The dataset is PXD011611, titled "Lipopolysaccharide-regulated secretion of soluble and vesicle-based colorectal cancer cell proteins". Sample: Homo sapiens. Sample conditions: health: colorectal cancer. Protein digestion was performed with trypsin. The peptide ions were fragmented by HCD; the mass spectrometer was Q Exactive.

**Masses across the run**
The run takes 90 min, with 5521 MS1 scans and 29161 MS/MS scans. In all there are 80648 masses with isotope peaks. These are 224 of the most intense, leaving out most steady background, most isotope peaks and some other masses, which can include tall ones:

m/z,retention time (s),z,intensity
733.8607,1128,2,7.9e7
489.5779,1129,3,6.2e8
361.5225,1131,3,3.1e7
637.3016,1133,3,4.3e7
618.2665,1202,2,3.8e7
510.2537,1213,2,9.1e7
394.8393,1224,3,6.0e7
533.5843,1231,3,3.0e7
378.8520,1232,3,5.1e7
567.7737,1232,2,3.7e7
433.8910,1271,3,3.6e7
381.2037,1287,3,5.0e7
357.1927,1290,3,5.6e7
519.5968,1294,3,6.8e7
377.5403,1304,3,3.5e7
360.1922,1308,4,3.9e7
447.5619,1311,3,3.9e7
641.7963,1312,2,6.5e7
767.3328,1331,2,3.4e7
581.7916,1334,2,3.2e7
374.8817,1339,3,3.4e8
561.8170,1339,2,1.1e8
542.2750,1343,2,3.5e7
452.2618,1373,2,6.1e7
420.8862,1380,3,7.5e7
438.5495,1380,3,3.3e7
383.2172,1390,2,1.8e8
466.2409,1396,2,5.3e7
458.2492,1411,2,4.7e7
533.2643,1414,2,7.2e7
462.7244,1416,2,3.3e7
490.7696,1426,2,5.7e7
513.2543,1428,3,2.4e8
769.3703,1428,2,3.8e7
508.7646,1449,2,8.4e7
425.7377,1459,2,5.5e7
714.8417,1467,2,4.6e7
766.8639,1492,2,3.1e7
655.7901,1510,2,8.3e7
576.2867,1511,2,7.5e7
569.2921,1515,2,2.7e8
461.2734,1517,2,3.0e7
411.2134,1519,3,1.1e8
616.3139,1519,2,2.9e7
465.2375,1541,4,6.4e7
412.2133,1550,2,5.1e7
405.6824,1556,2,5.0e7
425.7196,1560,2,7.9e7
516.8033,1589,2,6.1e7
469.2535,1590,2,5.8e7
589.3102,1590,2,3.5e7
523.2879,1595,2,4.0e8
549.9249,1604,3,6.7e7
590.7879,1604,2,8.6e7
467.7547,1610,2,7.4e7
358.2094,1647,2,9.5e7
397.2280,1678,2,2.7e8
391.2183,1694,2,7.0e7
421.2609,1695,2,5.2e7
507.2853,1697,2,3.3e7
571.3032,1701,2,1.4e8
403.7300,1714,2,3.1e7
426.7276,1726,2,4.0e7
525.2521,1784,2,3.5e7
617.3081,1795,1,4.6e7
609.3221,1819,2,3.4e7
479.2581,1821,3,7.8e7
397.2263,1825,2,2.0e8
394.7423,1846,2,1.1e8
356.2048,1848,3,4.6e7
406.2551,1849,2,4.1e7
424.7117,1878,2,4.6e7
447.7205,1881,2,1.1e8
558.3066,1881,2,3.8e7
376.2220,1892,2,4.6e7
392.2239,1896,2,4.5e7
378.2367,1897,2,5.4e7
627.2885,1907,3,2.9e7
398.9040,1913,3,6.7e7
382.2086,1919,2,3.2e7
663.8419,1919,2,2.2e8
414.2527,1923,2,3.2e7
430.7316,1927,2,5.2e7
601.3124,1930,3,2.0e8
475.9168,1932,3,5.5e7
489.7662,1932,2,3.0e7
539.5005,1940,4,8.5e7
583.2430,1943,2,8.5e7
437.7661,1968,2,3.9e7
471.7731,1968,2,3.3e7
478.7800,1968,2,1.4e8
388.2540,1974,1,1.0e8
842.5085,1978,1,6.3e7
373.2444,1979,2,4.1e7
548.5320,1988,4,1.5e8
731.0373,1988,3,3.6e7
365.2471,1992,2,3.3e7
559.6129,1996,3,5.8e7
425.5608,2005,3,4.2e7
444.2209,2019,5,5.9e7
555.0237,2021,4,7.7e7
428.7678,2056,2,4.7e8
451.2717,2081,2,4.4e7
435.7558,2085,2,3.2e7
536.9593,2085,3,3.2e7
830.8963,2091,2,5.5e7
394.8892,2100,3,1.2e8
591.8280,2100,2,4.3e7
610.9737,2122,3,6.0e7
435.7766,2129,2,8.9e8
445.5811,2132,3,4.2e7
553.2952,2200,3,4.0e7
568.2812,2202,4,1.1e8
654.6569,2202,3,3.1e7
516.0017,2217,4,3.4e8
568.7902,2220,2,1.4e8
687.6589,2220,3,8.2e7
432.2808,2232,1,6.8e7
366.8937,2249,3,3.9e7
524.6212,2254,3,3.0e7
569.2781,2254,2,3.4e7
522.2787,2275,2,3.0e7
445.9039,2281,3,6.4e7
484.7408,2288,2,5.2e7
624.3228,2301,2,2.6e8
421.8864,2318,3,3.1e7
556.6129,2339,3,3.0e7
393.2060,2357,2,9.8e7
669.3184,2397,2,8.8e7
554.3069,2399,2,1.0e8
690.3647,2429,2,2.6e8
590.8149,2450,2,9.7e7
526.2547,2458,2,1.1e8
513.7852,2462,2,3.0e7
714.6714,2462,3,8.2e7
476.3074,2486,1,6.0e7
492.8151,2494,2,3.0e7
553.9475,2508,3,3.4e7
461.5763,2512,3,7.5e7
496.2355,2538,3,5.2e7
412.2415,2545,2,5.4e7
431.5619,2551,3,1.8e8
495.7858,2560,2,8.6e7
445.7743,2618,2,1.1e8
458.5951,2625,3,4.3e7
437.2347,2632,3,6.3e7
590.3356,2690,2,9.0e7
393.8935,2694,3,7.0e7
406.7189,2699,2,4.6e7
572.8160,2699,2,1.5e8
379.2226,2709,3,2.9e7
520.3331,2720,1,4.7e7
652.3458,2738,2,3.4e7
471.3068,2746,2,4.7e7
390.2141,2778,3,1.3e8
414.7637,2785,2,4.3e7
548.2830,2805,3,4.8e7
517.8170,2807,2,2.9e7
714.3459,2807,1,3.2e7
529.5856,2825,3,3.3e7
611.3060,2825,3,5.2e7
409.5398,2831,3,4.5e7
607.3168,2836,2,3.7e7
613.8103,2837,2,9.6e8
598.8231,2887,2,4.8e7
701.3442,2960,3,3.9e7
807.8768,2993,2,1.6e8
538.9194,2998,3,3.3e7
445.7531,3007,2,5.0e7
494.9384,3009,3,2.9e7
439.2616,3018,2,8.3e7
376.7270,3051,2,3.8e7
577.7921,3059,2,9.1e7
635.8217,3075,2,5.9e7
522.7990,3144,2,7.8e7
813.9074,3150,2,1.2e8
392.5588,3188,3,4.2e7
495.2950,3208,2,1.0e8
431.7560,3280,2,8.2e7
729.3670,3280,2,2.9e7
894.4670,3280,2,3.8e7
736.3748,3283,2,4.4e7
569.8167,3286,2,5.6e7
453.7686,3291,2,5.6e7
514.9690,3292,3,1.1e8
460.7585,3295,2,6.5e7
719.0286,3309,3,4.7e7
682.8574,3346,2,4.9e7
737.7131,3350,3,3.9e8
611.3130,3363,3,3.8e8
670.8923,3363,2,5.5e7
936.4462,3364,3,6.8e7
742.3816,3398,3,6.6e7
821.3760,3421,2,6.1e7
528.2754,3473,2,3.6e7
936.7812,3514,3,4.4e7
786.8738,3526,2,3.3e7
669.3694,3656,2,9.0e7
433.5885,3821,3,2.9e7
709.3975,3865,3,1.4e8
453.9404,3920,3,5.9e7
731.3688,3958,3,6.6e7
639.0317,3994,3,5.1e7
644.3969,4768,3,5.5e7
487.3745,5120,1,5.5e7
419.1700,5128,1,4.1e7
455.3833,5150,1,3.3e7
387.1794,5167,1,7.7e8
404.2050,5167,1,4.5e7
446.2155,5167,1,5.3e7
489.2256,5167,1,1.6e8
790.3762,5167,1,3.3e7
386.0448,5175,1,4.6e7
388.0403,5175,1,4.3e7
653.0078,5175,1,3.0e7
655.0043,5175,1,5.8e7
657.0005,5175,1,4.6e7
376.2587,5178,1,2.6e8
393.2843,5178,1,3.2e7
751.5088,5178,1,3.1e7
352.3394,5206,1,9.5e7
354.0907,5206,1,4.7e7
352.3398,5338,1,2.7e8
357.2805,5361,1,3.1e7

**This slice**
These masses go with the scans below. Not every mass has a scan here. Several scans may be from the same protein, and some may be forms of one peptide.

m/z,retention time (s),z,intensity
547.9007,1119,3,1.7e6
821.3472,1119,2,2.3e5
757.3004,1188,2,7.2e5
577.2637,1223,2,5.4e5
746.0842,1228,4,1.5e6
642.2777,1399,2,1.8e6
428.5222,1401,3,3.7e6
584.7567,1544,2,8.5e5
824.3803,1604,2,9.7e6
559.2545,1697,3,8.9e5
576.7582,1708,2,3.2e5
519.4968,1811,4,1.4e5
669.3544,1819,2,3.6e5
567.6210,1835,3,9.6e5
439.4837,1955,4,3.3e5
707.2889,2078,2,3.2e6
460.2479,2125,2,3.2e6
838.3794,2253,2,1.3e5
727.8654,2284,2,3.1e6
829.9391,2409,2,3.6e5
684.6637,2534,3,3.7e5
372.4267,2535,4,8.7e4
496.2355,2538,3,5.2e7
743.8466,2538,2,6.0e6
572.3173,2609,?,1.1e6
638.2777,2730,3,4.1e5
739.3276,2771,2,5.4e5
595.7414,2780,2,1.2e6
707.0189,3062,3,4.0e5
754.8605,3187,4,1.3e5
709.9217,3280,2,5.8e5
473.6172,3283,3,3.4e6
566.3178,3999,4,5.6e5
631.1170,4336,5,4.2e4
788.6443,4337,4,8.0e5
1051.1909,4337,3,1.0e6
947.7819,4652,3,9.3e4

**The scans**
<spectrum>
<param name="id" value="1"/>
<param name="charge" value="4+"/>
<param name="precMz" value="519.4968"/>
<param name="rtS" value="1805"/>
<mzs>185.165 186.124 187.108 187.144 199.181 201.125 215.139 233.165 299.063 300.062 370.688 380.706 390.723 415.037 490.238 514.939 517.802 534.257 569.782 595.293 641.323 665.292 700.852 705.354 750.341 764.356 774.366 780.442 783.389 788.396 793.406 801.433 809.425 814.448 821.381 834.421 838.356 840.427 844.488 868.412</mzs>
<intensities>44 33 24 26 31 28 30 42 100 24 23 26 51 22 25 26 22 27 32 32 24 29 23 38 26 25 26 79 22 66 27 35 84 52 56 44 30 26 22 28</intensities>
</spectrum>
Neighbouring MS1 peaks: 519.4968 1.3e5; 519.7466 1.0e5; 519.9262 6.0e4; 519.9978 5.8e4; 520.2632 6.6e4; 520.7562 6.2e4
What each peak is:
534.257: y9++
569.782: y10++
595.293: y15+++
705.354: y6
838.356: b7
868.412: y7
Likeliest peptide: SGM[+15.9949]RFNEVAAQYSEDKAR
Reliability: 90%
Other possibilities: nothing close

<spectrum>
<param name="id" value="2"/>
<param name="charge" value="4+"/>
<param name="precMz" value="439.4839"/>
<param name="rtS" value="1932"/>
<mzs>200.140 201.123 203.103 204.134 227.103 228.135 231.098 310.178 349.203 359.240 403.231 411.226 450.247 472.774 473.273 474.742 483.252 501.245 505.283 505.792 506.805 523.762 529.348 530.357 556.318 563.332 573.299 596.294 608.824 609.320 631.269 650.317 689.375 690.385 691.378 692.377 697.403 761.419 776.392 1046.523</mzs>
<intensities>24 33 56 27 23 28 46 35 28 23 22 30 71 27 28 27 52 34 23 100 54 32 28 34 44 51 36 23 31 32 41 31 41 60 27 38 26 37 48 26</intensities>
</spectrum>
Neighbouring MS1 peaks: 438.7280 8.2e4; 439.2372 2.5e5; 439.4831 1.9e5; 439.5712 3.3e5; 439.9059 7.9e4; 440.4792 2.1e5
What each peak is:
450.247: y3
474.742: b9-NH3++
483.252: b9++
563.332: y4
596.294: b11++
692.377: y5
Likeliest peptide: RGHKDTAQAPEIFQR isolated at M+1
Reliability: 90%
Other possibilities: nothing close

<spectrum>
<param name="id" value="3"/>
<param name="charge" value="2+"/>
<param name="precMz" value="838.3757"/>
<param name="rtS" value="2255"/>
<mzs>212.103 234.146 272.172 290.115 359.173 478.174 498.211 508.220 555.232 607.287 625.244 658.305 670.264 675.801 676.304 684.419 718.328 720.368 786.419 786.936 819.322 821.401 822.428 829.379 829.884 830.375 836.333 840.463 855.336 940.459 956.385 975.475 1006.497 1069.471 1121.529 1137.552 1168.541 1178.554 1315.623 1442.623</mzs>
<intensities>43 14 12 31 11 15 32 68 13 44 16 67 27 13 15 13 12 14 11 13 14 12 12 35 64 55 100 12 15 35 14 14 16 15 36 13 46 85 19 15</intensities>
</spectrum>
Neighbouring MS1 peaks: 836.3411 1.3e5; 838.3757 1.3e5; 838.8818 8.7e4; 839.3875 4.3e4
What each peak is:
234.146: y2
290.115: b2
498.211: b4
508.220: y4
555.232: b5
607.287: y5
658.305: y12++
670.264: b6
720.368: y6
829.379: precursor-H2O++
829.884: precursor-H2O++ M+1
855.336: b8
956.385: b9
1006.497: y9
1069.471: b10
1121.529: y10
1168.541: b11
1178.554: y11
1315.623: y12
1442.623: b13
Likeliest peptide: [+27.9949]-FNAHGDANTIVC[+57.0215]NSK
Reliability: 65%
Other possibilities: nothing close

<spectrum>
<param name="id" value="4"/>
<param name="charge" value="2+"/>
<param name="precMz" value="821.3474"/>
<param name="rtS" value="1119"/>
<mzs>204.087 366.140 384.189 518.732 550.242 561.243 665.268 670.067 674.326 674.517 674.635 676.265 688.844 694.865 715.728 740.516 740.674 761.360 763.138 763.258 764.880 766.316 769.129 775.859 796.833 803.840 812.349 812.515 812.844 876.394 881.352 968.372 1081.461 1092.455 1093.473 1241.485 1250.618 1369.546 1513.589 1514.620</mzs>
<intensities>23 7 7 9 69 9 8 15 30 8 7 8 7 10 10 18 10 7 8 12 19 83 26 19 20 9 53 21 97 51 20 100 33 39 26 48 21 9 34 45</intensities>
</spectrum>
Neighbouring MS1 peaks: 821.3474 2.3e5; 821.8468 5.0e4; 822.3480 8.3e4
What each peak is:
384.189: b4-NH3
550.242: y4
561.243: b5
665.268: y5
674.326: b6
676.265: y11-H2O++
761.360: b7
766.316: y6
812.349: precursor-H2O++
812.844: precursor-NH3++
876.394: b8
881.352: y7
968.372: y8
1081.461: y9
1092.455: b10
1241.485: y10
1369.546: y11
1513.589: y13
Likeliest peptide: KGSQC[+57.0215]LSDTDC[+57.0215]NTR
Reliability: 90%
Other possibilities: nothing close

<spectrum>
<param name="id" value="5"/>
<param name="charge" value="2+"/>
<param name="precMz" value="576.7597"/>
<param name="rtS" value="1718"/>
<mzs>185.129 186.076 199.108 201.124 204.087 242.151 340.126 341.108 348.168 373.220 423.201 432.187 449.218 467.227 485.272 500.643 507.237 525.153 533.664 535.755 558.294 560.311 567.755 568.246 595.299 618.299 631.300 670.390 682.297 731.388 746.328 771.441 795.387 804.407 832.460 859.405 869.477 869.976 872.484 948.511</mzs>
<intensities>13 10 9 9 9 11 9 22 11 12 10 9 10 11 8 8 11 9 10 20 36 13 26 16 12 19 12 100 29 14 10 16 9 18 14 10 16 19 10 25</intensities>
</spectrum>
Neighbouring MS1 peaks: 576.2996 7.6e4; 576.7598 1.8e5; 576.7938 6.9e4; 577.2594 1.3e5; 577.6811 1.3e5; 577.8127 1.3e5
What each peak is:
340.126: b4-H2O
341.108: b4-NH3
423.201: y3
567.755: precursor-H2O++
568.246: precursor-NH3++
618.299: y5-CH4SO
682.297: y5
731.388: y6-CH4SO
795.387: y6
Likeliest peptide: QGGDLGW[+15.9949]M[+15.9949]TR
Reliability: 40%
Other possibilities: nothing close

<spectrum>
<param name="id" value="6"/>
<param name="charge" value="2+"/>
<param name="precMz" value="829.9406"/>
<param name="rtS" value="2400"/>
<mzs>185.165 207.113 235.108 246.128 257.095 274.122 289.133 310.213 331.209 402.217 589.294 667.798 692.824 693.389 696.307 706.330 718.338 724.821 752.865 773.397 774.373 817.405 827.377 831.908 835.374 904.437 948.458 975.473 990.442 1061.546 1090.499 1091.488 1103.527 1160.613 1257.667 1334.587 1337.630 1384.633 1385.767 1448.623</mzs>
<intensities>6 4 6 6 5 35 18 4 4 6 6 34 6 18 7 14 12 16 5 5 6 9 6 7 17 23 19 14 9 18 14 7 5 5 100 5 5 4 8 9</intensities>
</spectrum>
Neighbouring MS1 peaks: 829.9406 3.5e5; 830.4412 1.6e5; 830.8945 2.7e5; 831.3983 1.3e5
What each peak is:
246.128: a2
274.122: b2
289.133: internal C[+57.0215]K
310.213: internal PVL
402.217: b3
693.389: y12++
706.330: y6
773.397: y13++
835.374: y7
948.458: y8
1061.546: y9
1160.613: y10
1257.667: y11
1385.767: y12
Likeliest peptide: IC[+57.0215]KPVLLEGQVC[+57.0215]SR
Reliability: 99%
Other possibilities: nothing close
Probably mixed in: LVGGPM[+15.9949]DASVEEEGVR [z=2] - y3 331.209, y5 589.294, y6 718.338, y7 817.405, y8 904.437, y9 975.473, y10 1090.499, y12 1334.587

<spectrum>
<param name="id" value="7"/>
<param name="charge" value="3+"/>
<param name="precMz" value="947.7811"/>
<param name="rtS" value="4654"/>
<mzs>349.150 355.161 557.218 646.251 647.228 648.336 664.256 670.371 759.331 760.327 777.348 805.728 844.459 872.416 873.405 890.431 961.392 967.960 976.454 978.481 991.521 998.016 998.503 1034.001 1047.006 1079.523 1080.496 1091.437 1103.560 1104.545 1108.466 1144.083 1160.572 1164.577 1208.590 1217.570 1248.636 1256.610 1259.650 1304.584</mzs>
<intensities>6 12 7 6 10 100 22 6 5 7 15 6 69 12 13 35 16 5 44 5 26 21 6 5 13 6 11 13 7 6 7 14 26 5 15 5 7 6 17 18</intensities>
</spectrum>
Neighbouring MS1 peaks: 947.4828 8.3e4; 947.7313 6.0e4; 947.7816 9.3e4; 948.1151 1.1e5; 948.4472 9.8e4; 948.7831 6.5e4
What each peak is: -
Likeliest peptide: no peptide assigned

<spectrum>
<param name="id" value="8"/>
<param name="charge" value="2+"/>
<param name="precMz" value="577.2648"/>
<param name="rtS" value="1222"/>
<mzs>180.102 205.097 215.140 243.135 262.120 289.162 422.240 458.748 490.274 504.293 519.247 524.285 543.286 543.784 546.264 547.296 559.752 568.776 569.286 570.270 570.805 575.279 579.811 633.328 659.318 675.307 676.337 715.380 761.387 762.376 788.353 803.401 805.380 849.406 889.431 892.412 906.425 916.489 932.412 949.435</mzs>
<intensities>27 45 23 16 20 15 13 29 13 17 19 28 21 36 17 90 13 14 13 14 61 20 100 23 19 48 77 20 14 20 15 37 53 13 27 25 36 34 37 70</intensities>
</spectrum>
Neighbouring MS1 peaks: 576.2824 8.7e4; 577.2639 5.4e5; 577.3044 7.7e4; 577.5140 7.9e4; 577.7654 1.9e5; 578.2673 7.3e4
What each peak is:
205.097: b2
262.120: b3
490.274: y4
547.296: y5
659.318: y6-NH3
676.337: y6
788.353: y7-NH3
805.380: y7
892.412: y8
932.412: y9-NH3
949.435: y9
Likeliest peptide: GFGSEEGSR[+0.9840]AR
Reliability: 80%
Other possibilities: GFGSEEGSRAR[+0.9840] - 10%

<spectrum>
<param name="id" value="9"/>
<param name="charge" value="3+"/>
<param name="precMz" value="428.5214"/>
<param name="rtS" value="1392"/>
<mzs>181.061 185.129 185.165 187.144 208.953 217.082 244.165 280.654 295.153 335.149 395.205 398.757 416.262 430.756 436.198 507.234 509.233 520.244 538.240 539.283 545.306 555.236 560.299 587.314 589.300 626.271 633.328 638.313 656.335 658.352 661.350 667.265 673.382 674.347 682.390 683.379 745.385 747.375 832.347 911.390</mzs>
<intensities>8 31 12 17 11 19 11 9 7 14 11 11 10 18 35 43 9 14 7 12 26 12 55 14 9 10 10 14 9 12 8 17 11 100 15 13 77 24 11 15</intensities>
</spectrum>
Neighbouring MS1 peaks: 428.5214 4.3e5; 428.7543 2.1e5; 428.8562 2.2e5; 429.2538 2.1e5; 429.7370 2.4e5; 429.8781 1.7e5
What each peak is:
217.082: a2
335.149: y2
436.198: y3
507.234: y4
520.244: y8++
667.265: y5
911.390: y7
Likeliest peptide: DEKPFC[+57.0215]ATC[+57.0215]R
Reliability: 99%
Other possibilities: nothing close

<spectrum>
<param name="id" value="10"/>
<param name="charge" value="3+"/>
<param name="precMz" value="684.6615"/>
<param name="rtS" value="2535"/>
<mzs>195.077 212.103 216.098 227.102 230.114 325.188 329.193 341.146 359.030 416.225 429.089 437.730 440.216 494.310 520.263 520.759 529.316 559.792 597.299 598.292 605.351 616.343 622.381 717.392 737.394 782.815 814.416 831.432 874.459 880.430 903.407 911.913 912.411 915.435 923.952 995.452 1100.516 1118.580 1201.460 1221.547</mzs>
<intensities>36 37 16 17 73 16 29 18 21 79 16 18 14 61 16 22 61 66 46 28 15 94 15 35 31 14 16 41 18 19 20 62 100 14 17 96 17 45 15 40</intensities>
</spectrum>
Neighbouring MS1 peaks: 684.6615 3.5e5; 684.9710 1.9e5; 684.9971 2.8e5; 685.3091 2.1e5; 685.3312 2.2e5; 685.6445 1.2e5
What each peak is:
329.193: y3
341.146: internal PEN
416.225: y4
520.263: y10-H2O++
520.759: y10-NH3++
529.316: y5
616.343: y6
717.392: y7
831.432: y8
880.430: b7
995.452: b8
1221.547: b10
Likeliest peptide: KLTFC[+57.0215]TEDPENTSISPGR
Reliability: 90%
Other possibilities: nothing close

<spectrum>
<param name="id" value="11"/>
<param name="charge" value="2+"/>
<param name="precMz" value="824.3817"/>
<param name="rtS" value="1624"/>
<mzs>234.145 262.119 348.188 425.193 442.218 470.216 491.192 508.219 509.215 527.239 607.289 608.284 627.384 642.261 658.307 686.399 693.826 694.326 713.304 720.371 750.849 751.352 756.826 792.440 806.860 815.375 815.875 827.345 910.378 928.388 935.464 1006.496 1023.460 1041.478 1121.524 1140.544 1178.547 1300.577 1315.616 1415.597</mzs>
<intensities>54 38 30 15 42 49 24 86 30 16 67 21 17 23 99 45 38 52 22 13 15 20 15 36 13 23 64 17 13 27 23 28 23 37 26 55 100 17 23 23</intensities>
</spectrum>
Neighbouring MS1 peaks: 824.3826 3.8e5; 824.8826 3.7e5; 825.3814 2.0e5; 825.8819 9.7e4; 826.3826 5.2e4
What each peak is:
234.145: y2
262.119: b2
348.188: y3
442.218: a4
470.216: b4
491.192: y4-NH3
508.219: y4
527.239: b5
607.289: y5
642.261: b6
658.307: y12++
693.826: y13++
694.326: y13++ M+1
713.304: b7
720.371: y6
750.849: y14++
751.352: y14++ M+1
815.375: precursor-H2O++
815.875: precursor-NH3++
827.345: b8
910.378: b9-H2O
928.388: b9
935.464: y8
1006.496: y9
1023.460: b10-H2O
1041.478: b10
1121.524: y10
1140.544: b11
1178.547: y11
1300.577: b12
1315.616: y12
Likeliest peptide: FNAHGDANTIVC[+57.0215]NSK
Reliability: 99%
Other possibilities: nothing close

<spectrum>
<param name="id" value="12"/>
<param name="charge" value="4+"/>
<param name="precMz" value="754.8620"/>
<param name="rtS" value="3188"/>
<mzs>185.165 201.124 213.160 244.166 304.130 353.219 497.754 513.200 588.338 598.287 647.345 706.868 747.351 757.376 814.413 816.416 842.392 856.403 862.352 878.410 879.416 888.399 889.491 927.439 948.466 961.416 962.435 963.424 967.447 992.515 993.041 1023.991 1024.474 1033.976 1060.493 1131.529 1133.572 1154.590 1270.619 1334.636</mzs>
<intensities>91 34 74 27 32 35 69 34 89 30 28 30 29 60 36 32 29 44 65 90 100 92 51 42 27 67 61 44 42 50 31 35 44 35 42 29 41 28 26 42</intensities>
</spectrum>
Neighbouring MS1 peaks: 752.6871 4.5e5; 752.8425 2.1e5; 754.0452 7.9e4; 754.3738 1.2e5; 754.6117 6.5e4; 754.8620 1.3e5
What each peak is: -
Likeliest peptide: none found

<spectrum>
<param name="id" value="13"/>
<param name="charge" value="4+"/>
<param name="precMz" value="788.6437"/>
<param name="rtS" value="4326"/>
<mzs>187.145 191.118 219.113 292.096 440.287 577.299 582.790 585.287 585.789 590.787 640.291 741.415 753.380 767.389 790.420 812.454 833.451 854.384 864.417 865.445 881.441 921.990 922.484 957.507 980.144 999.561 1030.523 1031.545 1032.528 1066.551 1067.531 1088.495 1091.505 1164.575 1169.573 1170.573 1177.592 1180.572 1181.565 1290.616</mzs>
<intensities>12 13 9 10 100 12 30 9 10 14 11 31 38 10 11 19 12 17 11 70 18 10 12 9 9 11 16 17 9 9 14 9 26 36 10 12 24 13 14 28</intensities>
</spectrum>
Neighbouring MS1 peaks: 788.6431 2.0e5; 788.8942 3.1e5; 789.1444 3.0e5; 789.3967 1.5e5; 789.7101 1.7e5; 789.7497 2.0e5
What each peak is:
292.096: b3
440.287: y4
577.299: y16+++
767.389: y14++
833.451: y16-CH4SO++
865.445: y16++
921.990: y17++
922.484: y17++ M+1
957.507: y18++
999.561: y9
1066.551: y20++
1290.616: b25-NH3++
Likeliest peptide: GSM[+15.9949]VGPFQEAAFALPVSGM[+15.9949]DKPVFTDPPVK
Reliability: 90%
Other possibilities: nothing close

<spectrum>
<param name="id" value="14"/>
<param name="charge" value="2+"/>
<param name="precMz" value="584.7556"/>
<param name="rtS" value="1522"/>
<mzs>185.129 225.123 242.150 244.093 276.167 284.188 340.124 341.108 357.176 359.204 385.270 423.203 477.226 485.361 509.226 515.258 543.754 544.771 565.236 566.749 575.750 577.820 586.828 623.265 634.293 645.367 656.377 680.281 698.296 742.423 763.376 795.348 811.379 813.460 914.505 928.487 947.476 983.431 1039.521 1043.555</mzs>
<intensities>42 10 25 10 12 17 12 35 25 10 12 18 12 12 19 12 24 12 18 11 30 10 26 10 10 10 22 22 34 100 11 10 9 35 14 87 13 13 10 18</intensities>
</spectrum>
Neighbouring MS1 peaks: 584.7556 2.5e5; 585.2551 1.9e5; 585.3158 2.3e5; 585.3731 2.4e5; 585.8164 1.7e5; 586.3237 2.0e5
What each peak is:
276.167: y2
340.124: b4-H2O
341.108: b4-NH3
359.204: y3-CH4SO
423.203: y3
575.750: precursor-H2O++
623.265: y4-H2O
634.293: y5-CH4SO
680.281: y5-H2O
698.296: y5
811.379: y6
983.431: y8
Likeliest peptide: QGGDLGW[+31.9898]M[+15.9949]TR
Reliability: 90%
Other possibilities: nothing close

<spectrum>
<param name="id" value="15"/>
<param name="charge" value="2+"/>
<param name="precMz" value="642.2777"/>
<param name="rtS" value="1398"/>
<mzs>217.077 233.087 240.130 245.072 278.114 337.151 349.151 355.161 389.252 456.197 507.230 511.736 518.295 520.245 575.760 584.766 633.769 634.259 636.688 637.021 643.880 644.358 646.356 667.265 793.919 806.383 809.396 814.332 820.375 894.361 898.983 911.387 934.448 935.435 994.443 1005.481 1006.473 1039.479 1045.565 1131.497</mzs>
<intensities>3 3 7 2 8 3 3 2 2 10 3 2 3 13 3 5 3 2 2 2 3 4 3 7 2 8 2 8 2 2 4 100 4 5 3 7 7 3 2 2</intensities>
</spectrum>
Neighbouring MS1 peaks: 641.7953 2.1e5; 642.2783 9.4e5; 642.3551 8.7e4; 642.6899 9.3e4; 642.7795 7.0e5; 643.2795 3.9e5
The same neutral mass as scan 9, at another charge and at about the same time. The peaks in common include that scan's y4, y5, y7 and y8++.
What each peak is:
355.161: b3-H2O
456.197: y7++
507.230: y4
511.736: y8-NH3++
520.245: y8++
575.760: y9-H2O++
584.766: y9++
633.769: precursor-NH3++
667.265: y5
814.332: y6
894.361: y7-NH3
911.387: y7
1039.479: y8
Likeliest peptide: DEKPFC[+57.0215]ATC[+57.0215]R
Reliability: 99%
Other possibilities: nothing close
Probably mixed in: YNAQC[+57.0215]QETIR [z=2] - b2 278.114, b3 349.151, y3 389.252, y4 518.295, y5 646.356, y6 806.383, y8 1005.481

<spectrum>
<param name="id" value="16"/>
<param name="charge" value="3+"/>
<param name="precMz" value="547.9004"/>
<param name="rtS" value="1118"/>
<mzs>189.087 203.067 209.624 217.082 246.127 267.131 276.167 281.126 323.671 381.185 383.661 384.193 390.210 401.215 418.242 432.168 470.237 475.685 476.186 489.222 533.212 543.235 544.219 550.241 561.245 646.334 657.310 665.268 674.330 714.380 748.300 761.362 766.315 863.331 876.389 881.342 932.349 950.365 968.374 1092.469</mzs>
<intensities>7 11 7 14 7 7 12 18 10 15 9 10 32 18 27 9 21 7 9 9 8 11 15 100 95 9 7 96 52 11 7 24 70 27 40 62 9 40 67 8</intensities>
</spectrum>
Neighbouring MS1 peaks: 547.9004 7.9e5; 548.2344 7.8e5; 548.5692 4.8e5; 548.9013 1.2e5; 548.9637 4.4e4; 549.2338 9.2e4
Same neutral mass as scan 4, in a different charge state and at about the same time. The peaks in common include that scan's b7, b8, b10, y4, y5, y6, y7 and y8.
What each peak is:
189.087: internal DT-CO
203.067: internal SD
217.082: internal DT
276.167: y2
281.126: b5++
381.185: b7++
383.661: y6++
390.210: y3
401.215: b4
432.168: y7-H2O++
475.685: y8-H2O++
489.222: b9++
533.212: y4-NH3
543.235: b5-H2O
544.219: b5-NH3
550.241: y4
561.245: b5
646.334: a6
665.268: y5
674.330: b6
748.300: y6-H2O
761.362: b7
766.315: y6
863.331: y7-H2O
876.389: b8
881.342: y7
950.365: y8-H2O
968.374: y8
1092.469: b10
Likeliest peptide: KGSQC[+57.0215]LSDTDC[+57.0215]NTR
Reliability: 90%
Other possibilities: nothing close

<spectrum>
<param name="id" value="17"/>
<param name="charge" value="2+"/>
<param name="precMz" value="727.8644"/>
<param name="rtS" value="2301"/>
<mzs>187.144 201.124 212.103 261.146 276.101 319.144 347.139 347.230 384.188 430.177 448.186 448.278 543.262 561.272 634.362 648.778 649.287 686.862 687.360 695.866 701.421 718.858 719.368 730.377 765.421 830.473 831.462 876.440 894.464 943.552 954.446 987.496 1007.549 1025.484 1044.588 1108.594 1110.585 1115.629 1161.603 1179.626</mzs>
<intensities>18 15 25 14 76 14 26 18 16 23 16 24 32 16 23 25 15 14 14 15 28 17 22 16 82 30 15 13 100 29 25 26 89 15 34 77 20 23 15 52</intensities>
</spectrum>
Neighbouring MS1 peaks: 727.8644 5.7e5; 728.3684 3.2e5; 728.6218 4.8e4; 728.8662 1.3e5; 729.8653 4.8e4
What each peak is:
448.186: b3
543.262: b4-H2O
561.272: b4
718.858: precursor-H2O++
765.421: y6
894.464: y7
1007.549: y8
Likeliest peptide: C[+57.0215]RMLERFVESK
Reliability: 70%
Other possibilities: nothing close

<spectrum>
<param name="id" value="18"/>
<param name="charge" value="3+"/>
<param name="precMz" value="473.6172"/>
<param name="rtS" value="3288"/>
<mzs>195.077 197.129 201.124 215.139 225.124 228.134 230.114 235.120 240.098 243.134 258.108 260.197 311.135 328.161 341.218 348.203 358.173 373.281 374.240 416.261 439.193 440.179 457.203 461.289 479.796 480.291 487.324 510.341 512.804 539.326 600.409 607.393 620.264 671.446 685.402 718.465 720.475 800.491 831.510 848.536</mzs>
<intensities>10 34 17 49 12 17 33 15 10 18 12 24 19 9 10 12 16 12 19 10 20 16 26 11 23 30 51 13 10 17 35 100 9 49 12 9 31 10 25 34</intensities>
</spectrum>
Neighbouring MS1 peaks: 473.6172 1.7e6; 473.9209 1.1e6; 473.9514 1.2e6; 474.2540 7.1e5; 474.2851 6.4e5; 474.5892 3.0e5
What each peak is:
201.124: internal VT
215.139: a2
225.124: b2-H2O
230.114: internal TQ
235.120: internal PH
243.134: b2
260.197: y2
348.203: internal LPH
358.173: internal TQQ
373.281: y3
416.261: y7-NH3++
461.289: internal LPHL
480.291: y8-NH3++
510.341: y4
539.326: y9++
607.393: y5
720.475: y6
831.510: y7-NH3
848.536: y7
Likeliest peptide: ELVTQQLPHLLK
Reliability: 99%
Other possibilities: nothing close
Probably mixed in: QAQEYEALLNIK [z=3] - b3 328.161, y3 374.240, b4 457.203, y4 487.324, y5 600.409, b5 620.264, y6 671.446, y7 800.491

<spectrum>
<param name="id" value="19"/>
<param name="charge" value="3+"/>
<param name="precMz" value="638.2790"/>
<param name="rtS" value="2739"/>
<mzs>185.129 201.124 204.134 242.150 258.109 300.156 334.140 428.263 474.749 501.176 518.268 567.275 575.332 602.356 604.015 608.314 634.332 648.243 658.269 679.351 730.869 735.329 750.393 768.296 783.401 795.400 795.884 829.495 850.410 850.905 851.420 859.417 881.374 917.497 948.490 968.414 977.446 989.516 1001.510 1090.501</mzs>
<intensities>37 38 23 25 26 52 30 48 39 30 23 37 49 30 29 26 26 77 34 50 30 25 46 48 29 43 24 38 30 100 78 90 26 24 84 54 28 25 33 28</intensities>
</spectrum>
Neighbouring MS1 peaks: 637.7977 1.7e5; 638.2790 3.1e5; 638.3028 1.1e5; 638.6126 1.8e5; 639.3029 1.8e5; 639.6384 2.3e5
What each peak is:
501.176: b4
602.356: y5
648.243: b5
989.516: y8
Likeliest peptide: HM[+15.9949]SEFM[+15.9949]EC[+57.0215]NLNELVK
Reliability: 90%
Other possibilities: nothing close

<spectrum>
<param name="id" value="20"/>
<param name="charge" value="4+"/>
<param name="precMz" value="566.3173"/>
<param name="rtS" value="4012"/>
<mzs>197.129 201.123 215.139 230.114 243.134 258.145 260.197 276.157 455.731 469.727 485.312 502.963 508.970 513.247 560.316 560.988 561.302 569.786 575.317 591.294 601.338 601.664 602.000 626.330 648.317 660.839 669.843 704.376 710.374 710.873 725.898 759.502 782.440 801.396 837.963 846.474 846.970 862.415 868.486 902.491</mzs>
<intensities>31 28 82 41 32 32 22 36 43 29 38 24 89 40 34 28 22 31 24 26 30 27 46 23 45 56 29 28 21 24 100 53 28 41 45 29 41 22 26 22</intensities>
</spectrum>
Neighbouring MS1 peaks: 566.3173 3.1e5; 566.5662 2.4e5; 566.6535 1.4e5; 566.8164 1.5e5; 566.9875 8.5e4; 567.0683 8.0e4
What each peak is:
215.139: a2
243.134: b2
258.145: y2-H2O
276.157: y2
591.294: y5
648.317: y6
725.898: y13++
782.440: y14++
837.963: y15-NH3++
846.474: y15++
846.970: y15++ M+1
862.415: y8
Likeliest peptide: ELVTQQLPHLLKDVGSLDEK
Reliability: 90%
Other possibilities: nothing close

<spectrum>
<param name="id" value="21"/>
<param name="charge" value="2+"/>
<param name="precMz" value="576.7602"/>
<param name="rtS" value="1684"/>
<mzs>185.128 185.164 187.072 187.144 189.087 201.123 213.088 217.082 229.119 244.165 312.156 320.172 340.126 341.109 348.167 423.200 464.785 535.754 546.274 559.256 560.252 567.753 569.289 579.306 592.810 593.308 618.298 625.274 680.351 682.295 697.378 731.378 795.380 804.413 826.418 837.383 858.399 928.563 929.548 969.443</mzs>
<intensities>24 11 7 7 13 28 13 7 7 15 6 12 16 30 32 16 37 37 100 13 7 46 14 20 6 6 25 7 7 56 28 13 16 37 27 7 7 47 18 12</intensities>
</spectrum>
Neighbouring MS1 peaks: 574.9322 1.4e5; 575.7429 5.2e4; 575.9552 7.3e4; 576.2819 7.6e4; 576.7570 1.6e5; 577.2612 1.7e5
What each peak is:
340.126: b4-H2O
341.109: b4-NH3
423.200: y3
567.753: precursor-H2O++
618.298: y5-CH4SO
625.274: y4
682.295: y5
795.380: y6
Likeliest peptide: QGGDLGW[+15.9949]M[+15.9949]TR
Reliability: 40%
Other possibilities: nothing close

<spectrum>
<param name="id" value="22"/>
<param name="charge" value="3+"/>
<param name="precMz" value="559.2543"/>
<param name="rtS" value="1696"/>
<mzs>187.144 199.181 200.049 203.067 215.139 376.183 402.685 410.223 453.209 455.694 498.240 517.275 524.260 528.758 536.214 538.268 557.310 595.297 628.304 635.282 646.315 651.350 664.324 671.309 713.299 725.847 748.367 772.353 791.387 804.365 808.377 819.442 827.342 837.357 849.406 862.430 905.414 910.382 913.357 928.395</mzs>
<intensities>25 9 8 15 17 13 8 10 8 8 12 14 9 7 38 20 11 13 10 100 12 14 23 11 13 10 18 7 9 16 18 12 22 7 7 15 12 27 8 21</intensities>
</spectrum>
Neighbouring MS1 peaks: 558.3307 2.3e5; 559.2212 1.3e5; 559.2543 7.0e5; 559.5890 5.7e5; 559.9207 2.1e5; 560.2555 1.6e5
What each peak is:
187.144: internal TI-CO
215.139: internal TI
376.183: y3
455.694: b9-H2O++
536.214: y4
635.282: y5
713.299: b7
748.367: y6
827.342: b8
849.406: y7
910.382: b9-H2O
928.395: b9
Likeliest peptide: FNAHGDANTIVC[+57.0215]NS[+27.9949]K
Reliability: 40%
Other possibilities: nothing close

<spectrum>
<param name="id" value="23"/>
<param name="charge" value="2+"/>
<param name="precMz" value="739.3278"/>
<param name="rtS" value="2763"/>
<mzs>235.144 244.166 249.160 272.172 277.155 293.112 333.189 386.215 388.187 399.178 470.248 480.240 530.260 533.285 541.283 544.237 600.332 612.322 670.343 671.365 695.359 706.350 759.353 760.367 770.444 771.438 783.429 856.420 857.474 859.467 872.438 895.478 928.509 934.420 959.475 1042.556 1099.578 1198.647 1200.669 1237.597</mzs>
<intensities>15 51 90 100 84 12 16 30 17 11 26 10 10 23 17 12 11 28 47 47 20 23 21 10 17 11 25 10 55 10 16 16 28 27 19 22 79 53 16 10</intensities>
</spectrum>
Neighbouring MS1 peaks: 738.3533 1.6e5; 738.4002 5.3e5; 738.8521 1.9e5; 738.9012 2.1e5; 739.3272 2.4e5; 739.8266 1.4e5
What each peak is:
272.172: y2
386.215: y3
399.178: internal HFN
533.285: y4
544.237: b5
670.343: y5
783.429: y6
934.420: y7
Likeliest peptide: DSNNLC[+47.9847]LHFNPR
Reliability: 90%
Other possibilities: nothing close

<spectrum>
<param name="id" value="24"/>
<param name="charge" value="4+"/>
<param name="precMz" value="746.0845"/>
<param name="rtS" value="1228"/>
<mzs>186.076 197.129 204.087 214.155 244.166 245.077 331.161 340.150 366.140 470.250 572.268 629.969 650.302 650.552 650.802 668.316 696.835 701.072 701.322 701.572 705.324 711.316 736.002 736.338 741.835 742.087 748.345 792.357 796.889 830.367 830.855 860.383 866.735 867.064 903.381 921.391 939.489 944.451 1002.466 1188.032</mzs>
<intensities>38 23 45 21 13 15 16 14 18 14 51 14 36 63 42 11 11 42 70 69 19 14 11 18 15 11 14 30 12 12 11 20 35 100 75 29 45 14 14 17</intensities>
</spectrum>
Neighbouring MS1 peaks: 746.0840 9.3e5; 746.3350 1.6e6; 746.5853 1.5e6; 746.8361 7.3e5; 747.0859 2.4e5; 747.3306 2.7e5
What each peak is: -
Likeliest peptide: unassigned

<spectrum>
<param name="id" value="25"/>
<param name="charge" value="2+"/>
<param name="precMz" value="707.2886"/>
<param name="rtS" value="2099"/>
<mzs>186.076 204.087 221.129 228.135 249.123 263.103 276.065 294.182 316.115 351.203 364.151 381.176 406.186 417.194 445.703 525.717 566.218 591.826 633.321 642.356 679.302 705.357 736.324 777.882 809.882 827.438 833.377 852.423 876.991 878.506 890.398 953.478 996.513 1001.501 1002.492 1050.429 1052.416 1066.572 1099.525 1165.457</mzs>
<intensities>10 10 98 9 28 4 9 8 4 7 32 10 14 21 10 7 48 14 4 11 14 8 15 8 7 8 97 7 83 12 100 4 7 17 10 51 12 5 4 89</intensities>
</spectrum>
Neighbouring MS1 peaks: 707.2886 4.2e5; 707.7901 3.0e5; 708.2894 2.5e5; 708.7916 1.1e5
What each peak is:
221.129: a2
249.123: b2
263.103: internal FD
276.065: internal DC[+57.0215]
364.151: b3
406.186: y3
417.194: y7++
445.703: y8++
525.717: y9++
566.218: y4
679.302: y5
736.324: y6
833.377: y7
890.398: y8
1050.429: y9
1165.457: y10
Likeliest peptide: TFDC[+57.0215]GPGLC[+57.0215]C[+57.0215]AR
Reliability: 99%
Other possibilities: nothing close

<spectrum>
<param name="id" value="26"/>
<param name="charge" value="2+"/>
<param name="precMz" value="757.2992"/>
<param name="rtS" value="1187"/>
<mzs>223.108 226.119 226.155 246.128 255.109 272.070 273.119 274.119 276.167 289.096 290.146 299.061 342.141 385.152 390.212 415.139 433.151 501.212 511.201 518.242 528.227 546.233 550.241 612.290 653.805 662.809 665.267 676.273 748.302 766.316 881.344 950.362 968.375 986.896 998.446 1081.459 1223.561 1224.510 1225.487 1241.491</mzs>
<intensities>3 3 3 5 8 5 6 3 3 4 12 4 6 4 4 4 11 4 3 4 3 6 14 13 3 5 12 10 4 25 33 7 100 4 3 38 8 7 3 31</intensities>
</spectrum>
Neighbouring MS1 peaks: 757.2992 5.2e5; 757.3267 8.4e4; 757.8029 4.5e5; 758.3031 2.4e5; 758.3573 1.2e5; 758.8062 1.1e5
Compared with scan 16, the neutral mass is about 128.10 Da lighter. Shared peaks include scan 16's y2, y3, y4, y5, y6, y7 and y8. Shifted by that mass: that scan's b4 to 273.119 (b3 here), b5 to 433.151 (b4 here), b6 to 546.233 (b5 here).
What each peak is:
255.109: b3-H2O
273.119: b3
276.167: y2
289.096: internal QC[+57.0215]
390.212: y3
415.139: b4-H2O
433.151: b4
518.242: a5
528.227: b5-H2O
546.233: b5
550.241: y4
665.267: y5
676.273: y11-H2O++
766.316: y6
881.344: y7
950.362: y8-H2O
968.375: y8
1081.459: y9
1241.491: y10
Likeliest peptide: GSQC[+57.0215]LSDTDC[+57.0215]NTR
Reliability: 90%
Other possibilities: nothing close

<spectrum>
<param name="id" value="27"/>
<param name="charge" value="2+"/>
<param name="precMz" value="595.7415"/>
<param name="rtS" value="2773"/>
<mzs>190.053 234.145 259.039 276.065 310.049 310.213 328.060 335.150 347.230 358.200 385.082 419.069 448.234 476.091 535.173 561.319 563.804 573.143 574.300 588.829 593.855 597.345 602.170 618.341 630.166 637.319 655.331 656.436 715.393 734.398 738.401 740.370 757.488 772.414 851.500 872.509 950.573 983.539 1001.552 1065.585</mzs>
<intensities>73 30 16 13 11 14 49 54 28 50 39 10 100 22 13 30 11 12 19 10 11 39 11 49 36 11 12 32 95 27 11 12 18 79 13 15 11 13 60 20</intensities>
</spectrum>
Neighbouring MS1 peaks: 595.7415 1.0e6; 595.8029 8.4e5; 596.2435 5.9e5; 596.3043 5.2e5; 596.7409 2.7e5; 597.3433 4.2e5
What each peak is:
259.039: b2
276.065: internal DC[+57.0215]
335.150: y2
358.200: y6++
419.069: b3
448.234: y3
476.091: b4
561.319: y4
573.143: b5
602.170: a6
618.341: y5
630.166: b6
715.393: y6
772.414: y7
Likeliest peptide: C[+39.9949]DC[+57.0215]GPGLLC[+57.0215]R
Reliability: 75%
Other possibilities: nothing close

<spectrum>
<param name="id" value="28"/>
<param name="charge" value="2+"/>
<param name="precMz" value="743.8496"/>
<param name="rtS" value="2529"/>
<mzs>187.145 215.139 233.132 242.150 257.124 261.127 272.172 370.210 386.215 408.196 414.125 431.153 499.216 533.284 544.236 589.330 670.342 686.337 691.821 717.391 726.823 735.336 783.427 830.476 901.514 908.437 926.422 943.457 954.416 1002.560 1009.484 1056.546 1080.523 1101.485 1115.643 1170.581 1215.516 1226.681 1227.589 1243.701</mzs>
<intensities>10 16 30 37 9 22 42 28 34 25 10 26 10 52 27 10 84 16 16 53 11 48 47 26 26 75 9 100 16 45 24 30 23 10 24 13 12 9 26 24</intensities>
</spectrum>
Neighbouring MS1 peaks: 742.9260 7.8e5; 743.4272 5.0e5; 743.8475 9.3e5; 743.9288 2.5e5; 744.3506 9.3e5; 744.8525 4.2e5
Against scan 23, this peptide measures about 9.04 Da heavier. Recurring here: scan 23's b5, y2, y3, y4, y5 and y6. Moved by the same mass: that scan's y7 to 943.457.
What each peak is:
272.172: y2
386.215: y3
414.125: b4-NH3
431.153: b4
533.284: y4
544.236: b5
670.342: y5
686.337: y11++
735.336: precursor-NH3++
783.427: y6
926.422: y7-NH3
943.457: y7
954.416: b8
1056.546: y8
1101.485: b9
1170.581: y9
1215.516: b10
Likeliest peptide: DSNNLC[+57.0215]LHFNPR
Reliability: 99%
Other possibilities: nothing close
Probably mixed in: IQQLTALGAAQATAK [z=2] - b2 242.150, b3 370.210, y6 589.330, y8 717.391, y9 830.476, y10 901.514, y11 1002.560, y12 1115.643, y13 1243.701

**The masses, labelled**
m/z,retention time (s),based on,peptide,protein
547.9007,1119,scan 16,KGSQC[+57.0215]LSDTDC[+57.0215]NTR,DKK4
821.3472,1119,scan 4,KGSQC[+57.0215]LSDTDC[+57.0215]NTR,DKK4
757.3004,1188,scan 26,GSQC[+57.0215]LSDTDC[+57.0215]NTR,DKK4
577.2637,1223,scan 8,GFGSEEGSR[+0.9840]AR (site uncertain),RBM8A
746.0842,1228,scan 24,unassigned,-
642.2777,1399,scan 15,DEKPFC[+57.0215]ATC[+57.0215]R,DKK4
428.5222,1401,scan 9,DEKPFC[+57.0215]ATC[+57.0215]R,DKK4
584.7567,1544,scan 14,QGGDLGW[+31.9898]M[+15.9949]TR,PIN4
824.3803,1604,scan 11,FNAHGDANTIVC[+57.0215]NSK,LGALS1
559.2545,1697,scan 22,FNAHGDANTIVC[+57.0215]NS[+27.9949]K (only a guess),"LGALS1, if the peptide is right"
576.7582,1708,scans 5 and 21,QGGDLGW[+15.9949]M[+15.9949]TR (only a guess),"PIN4, if the peptide is right"
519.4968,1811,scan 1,SGM[+15.9949]RFNEVAAQYSEDKAR,PIN4
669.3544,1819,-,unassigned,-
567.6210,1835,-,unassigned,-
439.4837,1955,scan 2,RGHKDTAQAPEIFQR isolated at M+1,DKK4
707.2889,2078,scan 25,TFDC[+57.0215]GPGLC[+57.0215]C[+57.0215]AR,DKK4
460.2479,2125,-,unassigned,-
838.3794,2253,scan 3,[+27.9949]-FNAHGDANTIVC[+57.0215]NSK (uncertain),"LGALS1, if the peptide is right"
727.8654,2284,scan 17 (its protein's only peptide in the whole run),C[+57.0215]RMLERFVESK (uncertain),"ZNF799 (or a close relative), if the peptide is right (rests on one peptide)"
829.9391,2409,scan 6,IC[+57.0215]KPVLLEGQVC[+57.0215]SR,DKK4
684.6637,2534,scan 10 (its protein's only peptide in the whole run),KLTFC[+57.0215]TEDPENTSISPGR,LIPG (rests on one peptide)
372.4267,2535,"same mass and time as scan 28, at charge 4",DSNNLC[+57.0215]LHFNPR,LGALS1
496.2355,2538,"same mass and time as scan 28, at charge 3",DSNNLC[+57.0215]LHFNPR,LGALS1
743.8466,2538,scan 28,DSNNLC[+57.0215]LHFNPR,LGALS1
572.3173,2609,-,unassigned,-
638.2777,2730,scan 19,HM[+15.9949]SEFM[+15.9949]EC[+57.0215]NLNELVK,PSMA1
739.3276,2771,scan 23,DSNNLC[+47.9847]LHFNPR,LGALS1
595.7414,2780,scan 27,C[+39.9949]DC[+57.0215]GPGLLC[+57.0215]R (uncertain),"DKK4, if the peptide is right"
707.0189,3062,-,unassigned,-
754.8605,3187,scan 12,unassigned,-
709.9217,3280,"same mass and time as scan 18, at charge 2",ELVTQQLPHLLK,S100A13
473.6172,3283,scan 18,ELVTQQLPHLLK,S100A13
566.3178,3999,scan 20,ELVTQQLPHLLKDVGSLDEK,S100A13
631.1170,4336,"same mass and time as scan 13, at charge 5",GSM[+15.9949]VGPFQEAAFALPVSGM[+15.9949]DKPVFTDPPVK,PIN4
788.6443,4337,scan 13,GSM[+15.9949]VGPFQEAAFALPVSGM[+15.9949]DKPVFTDPPVK,PIN4
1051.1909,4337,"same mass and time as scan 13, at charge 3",GSM[+15.9949]VGPFQEAAFALPVSGM[+15.9949]DKPVFTDPPVK,PIN4
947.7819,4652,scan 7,unassigned,-

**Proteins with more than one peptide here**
- Scans 1, 13 and 14: 3 peptides of Peptidyl-prolyl cis-trans isomerase NIMA-interacting 4 (PIN4, Q9Y237). These scans cover residues 60-117 of its 131 residues. Scans 5 and 21 may belong here too.
- Scans 2, 4, 6, 9, 15, 16, 25 and 26: 6 peptides of Dickkopf-related protein 4 (DKK4, Q9UBT3). These scans cover residues 37-50, 58-67, 148-159 and 165-193 of its 224 residues. Scan 27 may belong here too.
- Scans 11, 23 and 28: 2 peptides of Galectin-1 (LGALS1, P09382). These scans cover residues 38-64 of its 135 residues. Scans 3 and 22 may belong here too.
- Scans 18 and 20: 2 peptides of Protein S100-A13 (S100A13, Q99584). These scans cover residues 40-59 of its 98 residues.